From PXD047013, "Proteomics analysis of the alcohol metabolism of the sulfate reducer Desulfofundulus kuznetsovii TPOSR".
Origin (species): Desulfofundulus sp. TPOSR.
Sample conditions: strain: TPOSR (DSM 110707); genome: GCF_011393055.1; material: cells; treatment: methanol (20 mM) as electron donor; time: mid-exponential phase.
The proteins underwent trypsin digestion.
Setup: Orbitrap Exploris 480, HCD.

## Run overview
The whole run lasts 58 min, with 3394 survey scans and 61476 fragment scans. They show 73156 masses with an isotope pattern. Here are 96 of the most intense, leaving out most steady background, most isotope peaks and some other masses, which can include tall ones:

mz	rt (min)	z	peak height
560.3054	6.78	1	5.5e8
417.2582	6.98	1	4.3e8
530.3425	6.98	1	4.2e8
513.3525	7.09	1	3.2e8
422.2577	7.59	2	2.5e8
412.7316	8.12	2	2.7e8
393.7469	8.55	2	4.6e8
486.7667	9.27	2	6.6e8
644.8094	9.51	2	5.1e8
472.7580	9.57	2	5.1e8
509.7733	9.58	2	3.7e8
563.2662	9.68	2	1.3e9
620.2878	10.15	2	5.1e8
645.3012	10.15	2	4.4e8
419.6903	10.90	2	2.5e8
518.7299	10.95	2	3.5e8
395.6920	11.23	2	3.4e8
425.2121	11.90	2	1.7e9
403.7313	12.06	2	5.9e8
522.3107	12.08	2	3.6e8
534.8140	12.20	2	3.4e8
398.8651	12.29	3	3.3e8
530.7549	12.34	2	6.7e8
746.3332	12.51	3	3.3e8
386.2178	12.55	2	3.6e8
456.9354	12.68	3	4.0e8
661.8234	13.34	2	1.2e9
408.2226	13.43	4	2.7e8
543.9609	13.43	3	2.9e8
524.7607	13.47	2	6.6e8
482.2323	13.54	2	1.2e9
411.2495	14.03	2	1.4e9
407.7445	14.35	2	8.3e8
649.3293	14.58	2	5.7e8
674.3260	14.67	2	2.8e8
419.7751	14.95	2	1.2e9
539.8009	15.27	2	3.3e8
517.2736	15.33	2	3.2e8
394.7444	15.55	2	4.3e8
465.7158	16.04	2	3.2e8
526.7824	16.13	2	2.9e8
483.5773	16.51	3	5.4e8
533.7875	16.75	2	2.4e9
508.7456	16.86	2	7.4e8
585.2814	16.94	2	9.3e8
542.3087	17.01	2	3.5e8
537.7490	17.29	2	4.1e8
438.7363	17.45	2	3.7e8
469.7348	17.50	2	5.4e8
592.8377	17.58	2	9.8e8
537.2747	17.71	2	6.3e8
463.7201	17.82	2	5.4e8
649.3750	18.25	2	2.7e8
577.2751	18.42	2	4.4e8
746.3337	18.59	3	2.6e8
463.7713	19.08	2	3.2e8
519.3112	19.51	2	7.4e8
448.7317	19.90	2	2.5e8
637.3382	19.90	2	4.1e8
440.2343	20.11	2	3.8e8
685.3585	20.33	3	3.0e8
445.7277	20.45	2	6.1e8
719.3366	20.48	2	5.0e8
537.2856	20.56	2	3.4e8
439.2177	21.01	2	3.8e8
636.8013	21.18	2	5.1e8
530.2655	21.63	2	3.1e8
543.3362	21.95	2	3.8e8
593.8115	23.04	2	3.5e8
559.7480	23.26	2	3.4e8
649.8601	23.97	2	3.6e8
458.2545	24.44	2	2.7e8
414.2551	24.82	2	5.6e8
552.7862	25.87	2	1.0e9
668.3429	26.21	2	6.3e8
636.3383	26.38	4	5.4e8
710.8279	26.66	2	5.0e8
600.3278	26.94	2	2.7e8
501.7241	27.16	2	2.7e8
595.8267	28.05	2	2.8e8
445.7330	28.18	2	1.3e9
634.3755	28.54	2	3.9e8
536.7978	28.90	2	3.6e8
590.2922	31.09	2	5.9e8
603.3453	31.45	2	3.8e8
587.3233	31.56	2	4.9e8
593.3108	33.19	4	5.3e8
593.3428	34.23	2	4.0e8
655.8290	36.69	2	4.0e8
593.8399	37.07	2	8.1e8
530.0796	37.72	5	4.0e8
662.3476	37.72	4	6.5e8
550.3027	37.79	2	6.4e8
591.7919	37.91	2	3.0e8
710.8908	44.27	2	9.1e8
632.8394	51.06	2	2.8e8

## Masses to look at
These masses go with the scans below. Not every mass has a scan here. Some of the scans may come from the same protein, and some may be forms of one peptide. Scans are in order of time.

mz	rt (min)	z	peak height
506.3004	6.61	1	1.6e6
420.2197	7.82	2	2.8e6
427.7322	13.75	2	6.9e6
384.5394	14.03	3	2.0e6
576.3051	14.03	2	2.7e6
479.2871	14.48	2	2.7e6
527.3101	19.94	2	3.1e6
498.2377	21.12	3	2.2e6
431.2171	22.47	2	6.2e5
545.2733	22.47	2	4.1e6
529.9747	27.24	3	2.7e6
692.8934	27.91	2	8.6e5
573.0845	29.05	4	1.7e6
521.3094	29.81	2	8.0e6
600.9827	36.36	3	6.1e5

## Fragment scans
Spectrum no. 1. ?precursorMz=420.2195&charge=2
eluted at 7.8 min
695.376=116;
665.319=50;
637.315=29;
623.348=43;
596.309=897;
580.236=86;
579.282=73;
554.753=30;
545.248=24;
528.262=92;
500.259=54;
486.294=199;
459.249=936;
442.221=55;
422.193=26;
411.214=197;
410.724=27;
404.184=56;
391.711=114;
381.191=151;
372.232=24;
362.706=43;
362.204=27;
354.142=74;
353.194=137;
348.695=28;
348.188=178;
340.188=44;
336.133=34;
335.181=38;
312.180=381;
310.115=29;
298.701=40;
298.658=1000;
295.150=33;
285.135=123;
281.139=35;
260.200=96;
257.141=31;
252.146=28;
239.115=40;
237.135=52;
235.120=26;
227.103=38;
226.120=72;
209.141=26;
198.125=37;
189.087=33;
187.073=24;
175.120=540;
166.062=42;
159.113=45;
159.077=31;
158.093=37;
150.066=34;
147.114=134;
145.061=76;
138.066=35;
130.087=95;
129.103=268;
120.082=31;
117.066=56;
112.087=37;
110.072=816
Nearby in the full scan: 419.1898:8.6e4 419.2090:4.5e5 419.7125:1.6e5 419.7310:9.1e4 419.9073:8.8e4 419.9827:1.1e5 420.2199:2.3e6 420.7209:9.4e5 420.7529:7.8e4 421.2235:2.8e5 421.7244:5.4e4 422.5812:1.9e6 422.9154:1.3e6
Assignments: {"y1 +R": 175.120, "y2 +H": 312.180, "y3 +F": 459.249, "y4 +H": 596.309, "y4(2+)": 298.658, "y5 +V": 695.376, "y5(2+)": 348.188, "y6(2+) +S": 391.711, "b2 +GS": 145.061, "b4 +VH": 381.191, "b5 +F": 528.262, "b6 +H": 665.319, "y1-17": 158.093, "y2-17": 295.150, "y3-17": 442.221, "y4-17": 579.282, "b3-18": 226.120, "a2": 117.066, "a4": 353.194, "p-18(2+)": 411.214, "internal VH-28": 209.141, "internal VH": 237.135, "internal HF-28": 257.141, "internal HF": 285.135, "internal HFH": 422.193, "imm. H": 110.072, "imm. R-17": 112.087, "imm. F": 120.082}
Hits:
* GSVHFHR, 99%
From: Phosphoribosylformylglycinamidine synthase subunit PurL (purL, A0A1M6J4M5, Desulfofundulus thermosubterraneus)

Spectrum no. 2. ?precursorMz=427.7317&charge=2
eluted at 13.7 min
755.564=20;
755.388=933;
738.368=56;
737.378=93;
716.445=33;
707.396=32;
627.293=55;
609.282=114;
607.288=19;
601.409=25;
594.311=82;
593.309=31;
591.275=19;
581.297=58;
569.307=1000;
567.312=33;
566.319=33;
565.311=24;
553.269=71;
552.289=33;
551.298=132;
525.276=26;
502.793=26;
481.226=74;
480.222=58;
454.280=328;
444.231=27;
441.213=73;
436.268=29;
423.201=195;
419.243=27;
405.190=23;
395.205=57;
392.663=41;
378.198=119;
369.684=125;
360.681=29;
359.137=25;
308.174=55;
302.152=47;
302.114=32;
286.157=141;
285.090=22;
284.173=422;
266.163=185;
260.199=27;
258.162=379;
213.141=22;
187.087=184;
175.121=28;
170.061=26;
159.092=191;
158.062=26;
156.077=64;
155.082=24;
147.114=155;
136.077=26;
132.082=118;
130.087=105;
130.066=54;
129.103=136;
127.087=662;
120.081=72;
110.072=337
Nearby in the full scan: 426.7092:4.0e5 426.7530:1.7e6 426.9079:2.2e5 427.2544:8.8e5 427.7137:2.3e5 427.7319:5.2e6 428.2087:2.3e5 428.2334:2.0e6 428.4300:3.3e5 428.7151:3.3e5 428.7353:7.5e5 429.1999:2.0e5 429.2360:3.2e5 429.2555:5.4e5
Assignments: {"y1 +K": 147.114, "y2 +H": 284.173, "y4 +GI": 454.280, "y5 +D": 569.307, "y6 +W": 755.388, "y6(2+)": 378.198, "b2 +VW": 286.157, "y1-18": 129.103, "y1-17": 130.087, "y2-18": 266.163, "y4-18": 436.268, "y5-18": 551.298, "y6-18": 737.378, "y6-17(2+)": 369.684, "a2": 258.162, "internal WD": 302.114, "internal GIH": 308.174, "internal WDG": 359.137, "internal DGIH": 423.201, "imm. H": 110.072, "imm. W": 159.092}
Hits:
* VWDGIHK, 99%
From: Phosphoribosylformylglycinamidine synthase subunit PurL (purL, A0A1M6J4M5, Desulfofundulus thermosubterraneus)

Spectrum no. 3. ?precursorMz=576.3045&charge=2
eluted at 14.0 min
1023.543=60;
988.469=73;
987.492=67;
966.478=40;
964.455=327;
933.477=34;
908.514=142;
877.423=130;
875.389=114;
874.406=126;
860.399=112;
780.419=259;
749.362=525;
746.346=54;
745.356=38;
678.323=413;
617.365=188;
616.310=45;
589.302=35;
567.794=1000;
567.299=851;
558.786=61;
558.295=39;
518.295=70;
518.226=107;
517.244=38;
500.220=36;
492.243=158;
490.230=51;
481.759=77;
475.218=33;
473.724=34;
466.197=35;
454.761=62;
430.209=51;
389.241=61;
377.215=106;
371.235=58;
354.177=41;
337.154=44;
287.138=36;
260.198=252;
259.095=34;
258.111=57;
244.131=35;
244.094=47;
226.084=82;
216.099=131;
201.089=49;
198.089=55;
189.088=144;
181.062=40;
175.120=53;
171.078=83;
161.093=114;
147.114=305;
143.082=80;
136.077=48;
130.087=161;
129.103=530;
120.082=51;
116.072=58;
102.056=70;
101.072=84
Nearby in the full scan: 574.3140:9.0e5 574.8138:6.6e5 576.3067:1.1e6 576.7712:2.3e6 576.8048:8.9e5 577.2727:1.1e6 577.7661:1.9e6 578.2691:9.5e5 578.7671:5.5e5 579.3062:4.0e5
Assignments: {"y1 +K": 147.114, "y2 +L": 260.198, "y3 +E": 389.241, "y6 +YVE": 780.419, "y7 +K": 908.514, "y7(2+)": 454.761, "y8 +D": 1023.543, "b2 +QD": 244.094, "y1-18": 129.103, "y1-17": 130.087, "y3-18": 371.235, "b2-18": 226.084, "b3-18": 354.177, "b4-18": 517.244, "b4-17": 518.226, "b5-18": 616.310, "b6-18": 745.356, "b6-17": 746.346, "b7-18": 874.406, "b7-17": 875.389, "b8-18": 987.492, "b8-17": 988.469, "a1": 101.072, "a2": 216.099, "p-18(2+)": 567.299, "p-17(2+)": 567.794, "internal DK": 244.131, "internal EE": 259.095, "imm. E": 102.056, "imm. Y": 136.077}
Hits:
* QDKYVEELK, 99%
From: TRAP-type C4-dicarboxylate transport system, substrate-binding protein (SAMN02745219_00230, A0A1M6APT6, Desulfofundulus thermosubterraneus)

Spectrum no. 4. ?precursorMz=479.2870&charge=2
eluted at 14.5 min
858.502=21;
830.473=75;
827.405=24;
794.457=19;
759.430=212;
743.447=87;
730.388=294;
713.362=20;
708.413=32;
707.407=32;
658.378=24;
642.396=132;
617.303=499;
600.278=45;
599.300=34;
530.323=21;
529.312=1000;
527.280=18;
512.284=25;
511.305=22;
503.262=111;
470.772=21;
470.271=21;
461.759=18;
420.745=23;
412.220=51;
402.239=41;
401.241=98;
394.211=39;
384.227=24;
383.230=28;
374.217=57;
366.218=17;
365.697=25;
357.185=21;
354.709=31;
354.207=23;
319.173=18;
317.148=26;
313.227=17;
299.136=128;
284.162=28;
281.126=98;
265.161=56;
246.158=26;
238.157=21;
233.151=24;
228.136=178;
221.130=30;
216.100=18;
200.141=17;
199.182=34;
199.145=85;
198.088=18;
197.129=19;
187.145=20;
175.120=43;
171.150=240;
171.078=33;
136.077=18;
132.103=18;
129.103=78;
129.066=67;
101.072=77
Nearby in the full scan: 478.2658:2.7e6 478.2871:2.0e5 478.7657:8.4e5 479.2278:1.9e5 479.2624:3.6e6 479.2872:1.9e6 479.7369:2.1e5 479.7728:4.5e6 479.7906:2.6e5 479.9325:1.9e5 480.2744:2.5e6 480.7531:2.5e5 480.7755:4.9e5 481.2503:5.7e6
Assignments: {"y1 +L": 132.103, "y2 +T": 233.151, "y4 +PA": 401.241, "y6 +EK": 658.378, "y7 +T": 759.430, "y8 +V": 858.502, "b2 +VV": 199.145, "y4-18": 383.230, "y8-18(2+)": 420.745, "b7-18": 707.407, "b7-18(2+)": 354.207, "a2": 171.150, "p-17(2+)": 470.772}
Hits:
* VVTEKPATL, 99%
From: Phosphoribosylformylglycinamidine synthase subunit PurL (purL, A0A1M6J4M5, Desulfofundulus thermosubterraneus)

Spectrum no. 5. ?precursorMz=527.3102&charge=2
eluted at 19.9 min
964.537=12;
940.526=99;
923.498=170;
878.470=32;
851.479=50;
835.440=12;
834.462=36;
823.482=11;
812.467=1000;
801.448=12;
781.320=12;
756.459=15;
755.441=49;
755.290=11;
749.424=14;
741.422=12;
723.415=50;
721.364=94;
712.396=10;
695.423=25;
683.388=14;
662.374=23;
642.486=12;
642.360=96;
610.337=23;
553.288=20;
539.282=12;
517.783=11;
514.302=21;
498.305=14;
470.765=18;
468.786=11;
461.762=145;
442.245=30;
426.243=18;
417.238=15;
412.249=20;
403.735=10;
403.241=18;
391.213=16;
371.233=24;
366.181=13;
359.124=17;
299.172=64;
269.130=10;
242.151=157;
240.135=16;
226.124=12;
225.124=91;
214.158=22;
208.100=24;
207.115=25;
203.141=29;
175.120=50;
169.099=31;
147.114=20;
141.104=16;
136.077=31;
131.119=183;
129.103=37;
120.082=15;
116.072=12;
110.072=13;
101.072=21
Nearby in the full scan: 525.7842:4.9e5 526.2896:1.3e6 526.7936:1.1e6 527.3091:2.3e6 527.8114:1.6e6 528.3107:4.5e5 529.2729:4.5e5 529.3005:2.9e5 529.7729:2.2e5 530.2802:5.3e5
Assignments: {"y2 +IA": 203.141, "y4 +PA": 371.233, "y6 +DR": 642.360, "y7 +I": 755.441, "y8 +G": 812.467, "y9 +Q": 940.526, "y9(2+)": 470.765, "b2 +IQ": 242.151, "b3 +G": 299.172, "b6 +IDR": 683.388, "b8 +PA": 851.479, "b8(2+)": 426.243, "y9-17": 923.498, "y9-18(2+)": 461.762, "b2-17": 225.124, "b8-17": 834.462, "b8-18(2+)": 417.238, "a2": 214.158, "a8": 823.482, "internal PA-28": 141.104, "internal PA": 169.099, "internal GIDR": 442.245, "imm. Q": 101.072}
Hits:
* IQGIDRPAIA, 99%
From: Phosphate acyltransferase (plsX, A0A1M6ELE4, Desulfofundulus thermosubterraneus)

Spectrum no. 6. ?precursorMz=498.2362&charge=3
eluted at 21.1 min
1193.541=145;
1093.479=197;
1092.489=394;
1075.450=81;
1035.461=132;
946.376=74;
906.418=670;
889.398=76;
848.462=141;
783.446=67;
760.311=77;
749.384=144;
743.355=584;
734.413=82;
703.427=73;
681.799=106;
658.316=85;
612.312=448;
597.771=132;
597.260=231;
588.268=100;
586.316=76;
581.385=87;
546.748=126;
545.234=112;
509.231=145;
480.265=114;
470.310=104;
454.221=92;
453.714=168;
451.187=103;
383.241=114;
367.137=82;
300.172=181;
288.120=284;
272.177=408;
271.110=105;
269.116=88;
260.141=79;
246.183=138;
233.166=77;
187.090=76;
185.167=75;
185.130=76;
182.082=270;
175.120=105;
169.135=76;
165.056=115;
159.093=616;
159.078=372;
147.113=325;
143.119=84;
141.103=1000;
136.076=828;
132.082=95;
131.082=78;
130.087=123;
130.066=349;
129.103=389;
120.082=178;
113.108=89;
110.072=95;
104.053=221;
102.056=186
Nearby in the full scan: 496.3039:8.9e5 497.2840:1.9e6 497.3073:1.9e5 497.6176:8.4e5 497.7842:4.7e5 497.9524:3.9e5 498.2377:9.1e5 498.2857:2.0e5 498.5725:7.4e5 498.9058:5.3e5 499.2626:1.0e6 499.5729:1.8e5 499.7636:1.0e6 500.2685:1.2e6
Assignments: {"y1 +K": 147.113, "y2 +V": 246.183, "y3 +H": 383.241, "y5 +DN": 612.312, "y6 +M": 743.355, "y7 +Y": 906.418, "y7(2+)": 453.714, "y8 +E": 1035.461, "y9 +G": 1092.489, "y9(2+)": 546.748, "y10 +T": 1193.541, "y10(2+)": 597.260, "b2 +IW": 300.172, "y1-18": 129.103, "y1-17": 130.087, "y4-17": 480.265, "y7-17": 889.398, "y8-18(2+)": 509.231, "y9-17": 1075.450, "y10-18(2+)": 588.268, "y11-17(2+)": 681.799, "a2": 272.177, "internal TG-28": 131.082, "internal TG": 159.078, "internal TGE": 288.120, "internal DNH": 367.137, "internal TGEY": 451.187, "imm. E": 102.056, "imm. M": 104.053, "imm. H": 110.072, "imm. Y": 136.076, "imm. W": 159.093}
Hits:
* IWTGEYMDNHVK, 99%
From: TRAP-type C4-dicarboxylate transport system, substrate-binding protein (SAMN02745219_00230, A0A1M6APT6, Desulfofundulus thermosubterraneus)

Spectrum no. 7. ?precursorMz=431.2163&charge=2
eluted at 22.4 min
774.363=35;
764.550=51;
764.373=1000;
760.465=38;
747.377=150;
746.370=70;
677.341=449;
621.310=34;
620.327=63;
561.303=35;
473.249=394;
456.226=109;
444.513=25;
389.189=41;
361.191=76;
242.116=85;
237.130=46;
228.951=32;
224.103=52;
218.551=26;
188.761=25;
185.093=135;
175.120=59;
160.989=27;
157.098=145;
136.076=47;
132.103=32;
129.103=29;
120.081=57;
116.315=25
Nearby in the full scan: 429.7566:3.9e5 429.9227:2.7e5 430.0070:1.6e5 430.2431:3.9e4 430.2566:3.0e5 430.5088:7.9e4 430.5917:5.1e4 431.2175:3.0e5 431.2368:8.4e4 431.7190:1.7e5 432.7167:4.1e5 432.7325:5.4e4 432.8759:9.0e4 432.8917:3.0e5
Assignments: {"y1 +R": 175.120, "y4 +PNS": 473.249, "y4(2+)": 237.130, "y5 +F": 620.327, "y6 +G": 677.341, "y7 +S": 764.373, "b2 +PS": 185.093, "b3 +G": 242.116, "b4 +F": 389.189, "y4-17": 456.226, "y7-18": 746.370, "b3-18": 224.103, "a2": 157.098, "a4": 361.191, "imm. F": 120.081}
Hits:
* PSGFPNSR, 99%
From: TRAP-type C4-dicarboxylate transport system, substrate-binding protein (SAMN02745219_00230, A0A1M6APT6, Desulfofundulus thermosubterraneus)

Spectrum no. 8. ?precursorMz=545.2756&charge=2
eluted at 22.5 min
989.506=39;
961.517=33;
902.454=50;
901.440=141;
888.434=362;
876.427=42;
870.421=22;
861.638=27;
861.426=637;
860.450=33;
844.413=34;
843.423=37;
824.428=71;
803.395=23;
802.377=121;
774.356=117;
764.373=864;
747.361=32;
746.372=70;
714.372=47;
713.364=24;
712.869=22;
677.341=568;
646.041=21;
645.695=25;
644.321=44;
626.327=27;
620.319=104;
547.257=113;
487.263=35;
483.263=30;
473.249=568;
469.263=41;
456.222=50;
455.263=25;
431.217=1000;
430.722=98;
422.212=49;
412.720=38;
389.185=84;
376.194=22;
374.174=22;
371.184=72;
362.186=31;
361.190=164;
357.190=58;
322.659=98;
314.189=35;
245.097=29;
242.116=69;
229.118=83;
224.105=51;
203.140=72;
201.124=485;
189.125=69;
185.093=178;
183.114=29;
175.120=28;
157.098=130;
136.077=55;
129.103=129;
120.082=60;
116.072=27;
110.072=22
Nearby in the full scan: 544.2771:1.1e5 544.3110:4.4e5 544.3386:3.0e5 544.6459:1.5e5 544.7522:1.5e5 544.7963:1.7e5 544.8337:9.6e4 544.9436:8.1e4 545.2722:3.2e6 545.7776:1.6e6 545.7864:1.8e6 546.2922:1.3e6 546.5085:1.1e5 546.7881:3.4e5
Against scan 7, the neutral mass is about 228.12 Da heavier. The two peak together, so the shorter may have broken off the longer in the ion source. The peaks in common include that scan's y1, y4, y5, y6 and y7.
Assignments: {"y1 +R": 175.120, "y3 +NS": 376.194, "y4 +P": 473.249, "y5 +F": 620.319, "y6 +G": 677.341, "y7 +S": 764.373, "y8 +P": 861.426, "y8(2+)": 431.217, "b2 +DL": 229.118, "y4-17": 456.222, "y7-17(2+)": 374.174, "y8-18": 843.423, "y8-18(2+)": 422.212, "a2": 201.124, "internal PS-28": 157.098, "internal PS": 185.093, "internal PSG-18": 224.105, "internal PSG": 242.116, "internal PSGF": 389.185, "imm. F": 120.082}
Hits:
* DLPSGFPNSR, 99%
From: TRAP-type C4-dicarboxylate transport system, substrate-binding protein (SAMN02745219_00230, A0A1M6APT6, Desulfofundulus thermosubterraneus)

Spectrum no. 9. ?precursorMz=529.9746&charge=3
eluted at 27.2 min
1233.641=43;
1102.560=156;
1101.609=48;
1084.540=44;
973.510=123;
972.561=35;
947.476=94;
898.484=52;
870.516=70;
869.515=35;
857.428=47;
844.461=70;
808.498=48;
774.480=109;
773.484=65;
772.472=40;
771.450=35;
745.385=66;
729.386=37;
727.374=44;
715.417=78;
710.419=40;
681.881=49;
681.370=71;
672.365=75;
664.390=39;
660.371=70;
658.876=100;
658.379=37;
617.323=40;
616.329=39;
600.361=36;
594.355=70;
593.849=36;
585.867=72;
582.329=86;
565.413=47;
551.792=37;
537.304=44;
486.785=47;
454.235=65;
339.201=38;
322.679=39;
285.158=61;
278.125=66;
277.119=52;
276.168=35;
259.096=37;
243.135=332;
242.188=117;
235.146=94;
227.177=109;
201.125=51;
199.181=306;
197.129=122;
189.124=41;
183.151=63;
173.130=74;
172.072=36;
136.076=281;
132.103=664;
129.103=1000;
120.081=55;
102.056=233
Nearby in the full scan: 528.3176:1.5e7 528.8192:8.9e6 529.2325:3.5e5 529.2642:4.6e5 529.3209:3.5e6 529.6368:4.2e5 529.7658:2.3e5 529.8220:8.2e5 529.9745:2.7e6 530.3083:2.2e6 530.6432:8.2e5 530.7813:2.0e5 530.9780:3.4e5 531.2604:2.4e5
Assignments: {"y1 +L": 132.103, "y10": 1233.641, "y10(2+)": 617.323, "y11(2+) +K": 681.370, "b2 +IL": 227.177, "b5 +KPI": 565.413, "b7 +QD": 808.498, "b11(2+)": 664.390, "y2-18": 243.135, "y11-18(2+)": 672.365, "a2": 199.181, "internal PIQD": 454.235, "internal PIQDK": 582.329, "imm. E": 102.056, "imm. Y": 136.076}
Hits:
* ILKPIQDKYVEEL, 99%
From: TRAP-type C4-dicarboxylate transport system, substrate-binding protein (SAMN02745219_00230, A0A1M6APT6, Desulfofundulus thermosubterraneus)

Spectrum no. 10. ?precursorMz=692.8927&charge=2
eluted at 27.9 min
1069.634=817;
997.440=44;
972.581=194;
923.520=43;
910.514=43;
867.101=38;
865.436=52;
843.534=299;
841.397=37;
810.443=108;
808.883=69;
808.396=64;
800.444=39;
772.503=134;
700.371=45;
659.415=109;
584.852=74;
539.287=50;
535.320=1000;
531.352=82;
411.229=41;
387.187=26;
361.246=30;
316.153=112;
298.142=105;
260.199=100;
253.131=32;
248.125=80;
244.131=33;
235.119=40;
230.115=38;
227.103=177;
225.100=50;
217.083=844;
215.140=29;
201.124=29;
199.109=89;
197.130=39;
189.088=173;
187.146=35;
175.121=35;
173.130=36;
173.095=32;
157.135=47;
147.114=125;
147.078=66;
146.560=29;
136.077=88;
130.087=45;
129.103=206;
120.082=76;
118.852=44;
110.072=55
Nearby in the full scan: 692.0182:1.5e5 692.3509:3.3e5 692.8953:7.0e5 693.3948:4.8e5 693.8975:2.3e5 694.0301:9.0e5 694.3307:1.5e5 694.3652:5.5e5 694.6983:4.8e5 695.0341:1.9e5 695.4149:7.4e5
Assignments: {"y1 +K": 147.114, "y2 +I": 260.199, "y5 +TGI": 531.352, "y6 +Q": 659.415, "y7 +L": 772.503, "y8 +A": 843.534, "y9 +E": 972.581, "y10 +P": 1069.634, "y10(2+)": 535.320, "y11(2+) +V": 584.852, "b2 +SE": 217.083, "b3 +V": 316.153, "y1-18": 129.103, "y1-17": 130.087, "b3-18": 298.142, "a2": 189.088, "internal VP": 197.130, "internal PE-28": 199.109, "internal PE": 227.103, "internal QT": 230.115, "internal PEAL": 411.229, "internal PEALQ": 539.287}
Hits:
* SEVPEALQTGIIK, 99%
From: TRAP-type C4-dicarboxylate transport system, substrate-binding protein (SAMN02745219_00230, A0A1M6APT6, Desulfofundulus thermosubterraneus)

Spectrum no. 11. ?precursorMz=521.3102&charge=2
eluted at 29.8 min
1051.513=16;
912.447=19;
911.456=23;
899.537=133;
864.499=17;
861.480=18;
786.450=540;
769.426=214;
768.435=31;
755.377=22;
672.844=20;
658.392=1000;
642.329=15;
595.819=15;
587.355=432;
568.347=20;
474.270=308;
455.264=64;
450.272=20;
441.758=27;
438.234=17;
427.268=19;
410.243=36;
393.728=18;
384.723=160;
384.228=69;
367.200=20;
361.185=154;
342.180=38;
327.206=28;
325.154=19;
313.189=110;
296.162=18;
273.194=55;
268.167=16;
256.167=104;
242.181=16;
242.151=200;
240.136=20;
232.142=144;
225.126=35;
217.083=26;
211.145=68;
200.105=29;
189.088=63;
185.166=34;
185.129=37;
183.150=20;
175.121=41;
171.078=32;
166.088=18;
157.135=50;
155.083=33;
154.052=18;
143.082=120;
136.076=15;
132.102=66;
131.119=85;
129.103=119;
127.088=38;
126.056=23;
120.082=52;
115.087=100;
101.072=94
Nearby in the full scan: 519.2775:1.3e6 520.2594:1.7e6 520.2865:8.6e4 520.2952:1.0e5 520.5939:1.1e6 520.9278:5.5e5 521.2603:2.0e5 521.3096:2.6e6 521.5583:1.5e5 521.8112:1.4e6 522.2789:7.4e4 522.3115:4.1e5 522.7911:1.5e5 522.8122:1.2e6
Assignments: {"y1 +R": 175.121, "y2 +G": 232.142, "y3 +E": 361.185, "y4 +L": 474.270, "y5 +I": 587.355, "y6 +A": 658.392, "y7 +Q": 786.450, "y7(2+)": 393.728, "y8 +L": 899.537, "y8(2+)": 450.272, "b2 +AA": 143.082, "b3 +L": 256.167, "b4 +Q": 384.228, "b5 +A": 455.264, "b6 +I": 568.347, "y7-18": 768.435, "y7-17": 769.426, "y7-18(2+)": 384.723, "y8-17(2+)": 441.758, "b4-17": 367.200, "b5-17": 438.234, "a2": 115.087, "a5": 427.268, "internal AL-28": 157.135, "internal AL": 185.129, "internal QA": 200.105, "internal LQ": 242.151, "internal ALQ": 313.189, "imm. Q": 101.072}
Hits:
* AALQAILEGR, 99%
From: Copper amine oxidase-like N-terminal domain-containing protein (GFC01_14915, A0A6N7IWI9, Desulfofundulus thermobenzoicus)

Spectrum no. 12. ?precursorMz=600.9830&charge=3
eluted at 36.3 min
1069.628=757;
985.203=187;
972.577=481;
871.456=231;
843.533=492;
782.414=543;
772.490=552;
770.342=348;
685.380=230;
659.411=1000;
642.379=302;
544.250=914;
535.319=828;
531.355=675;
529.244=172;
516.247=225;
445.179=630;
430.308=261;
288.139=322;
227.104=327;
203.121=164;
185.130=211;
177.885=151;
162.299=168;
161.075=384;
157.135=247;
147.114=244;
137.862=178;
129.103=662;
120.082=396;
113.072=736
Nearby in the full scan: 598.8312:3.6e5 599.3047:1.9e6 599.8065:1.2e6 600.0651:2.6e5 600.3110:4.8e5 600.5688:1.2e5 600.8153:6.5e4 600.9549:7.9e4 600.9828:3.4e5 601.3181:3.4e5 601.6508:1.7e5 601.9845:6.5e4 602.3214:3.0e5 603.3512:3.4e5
Against scan 10, the neutral mass is about 416.16 Da heavier. The peaks in common include that scan's y1, y5, y6, y7, y8, y9, y10 and y10(2+).
Assignments: {"y1 +K": 147.114, "y4 +GII": 430.308, "y5 +T": 531.355, "y6 +Q": 659.411, "y7 +L": 772.490, "y8 +A": 843.533, "y9 +E": 972.577, "y10 +P": 1069.628, "y10(2+)": 535.319, "y1-18": 129.103, "y6-17": 642.379, "a2": 161.075, "internal AL-28": 157.135, "internal AL": 185.130, "internal PE": 227.104, "internal PMSE": 445.179, "internal PMSEV": 544.250}
Hits:
* GMPMSEVPEALQTGIIK, 99%
From: TRAP-type C4-dicarboxylate transport system, substrate-binding protein (SAMN02745219_00230, A0A1M6APT6, Desulfofundulus thermosubterraneus)

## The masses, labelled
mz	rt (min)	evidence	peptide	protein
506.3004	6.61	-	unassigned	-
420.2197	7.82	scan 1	GSVHFHR	purL
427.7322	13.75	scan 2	VWDGIHK	purL
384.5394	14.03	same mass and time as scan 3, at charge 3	QDKYVEELK	TRAP-type C4-dicarboxylate transport system, substrate-binding protein (A0A1M6APT6)
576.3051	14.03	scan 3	QDKYVEELK	TRAP-type C4-dicarboxylate transport system, substrate-binding protein (A0A1M6APT6)
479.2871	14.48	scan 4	VVTEKPATL	purL
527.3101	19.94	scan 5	IQGIDRPAIA	plsX
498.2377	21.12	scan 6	IWTGEYMDNHVK	TRAP-type C4-dicarboxylate transport system, substrate-binding protein (A0A1M6APT6)
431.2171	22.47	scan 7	PSGFPNSR	TRAP-type C4-dicarboxylate transport system, substrate-binding protein (A0A1M6APT6)
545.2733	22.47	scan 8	DLPSGFPNSR	TRAP-type C4-dicarboxylate transport system, substrate-binding protein (A0A1M6APT6)
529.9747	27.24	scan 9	ILKPIQDKYVEEL	TRAP-type C4-dicarboxylate transport system, substrate-binding protein (A0A1M6APT6)
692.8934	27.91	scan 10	SEVPEALQTGIIK	TRAP-type C4-dicarboxylate transport system, substrate-binding protein (A0A1M6APT6)
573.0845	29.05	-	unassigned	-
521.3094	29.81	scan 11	AALQAILEGR	Copper amine oxidase-like N-terminal domain-containing protein (A0A6N7IWI9)
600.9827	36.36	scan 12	GMPMSEVPEALQTGIIK	TRAP-type C4-dicarboxylate transport system, substrate-binding protein (A0A1M6APT6)

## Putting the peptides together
- Scans 1, 2 and 4: 3 peptides of Phosphoribosylformylglycinamidine synthase subunit PurL (purL, A0A1M6J4M5, Desulfofundulus thermosubterraneus). These scans cover residues 149-157, 368-374 and 823-829 of its 957 residues.
- Scans 3, 6, 7, 8, 9, 10 and 12: 7 peptides of TRAP-type C4-dicarboxylate transport system, substrate-binding protein (SAMN02745219_00230, A0A1M6APT6, Desulfofundulus thermosubterraneus). These scans cover residues 122-131, 201-217, 277-288 and 316-329 of its 352 residues.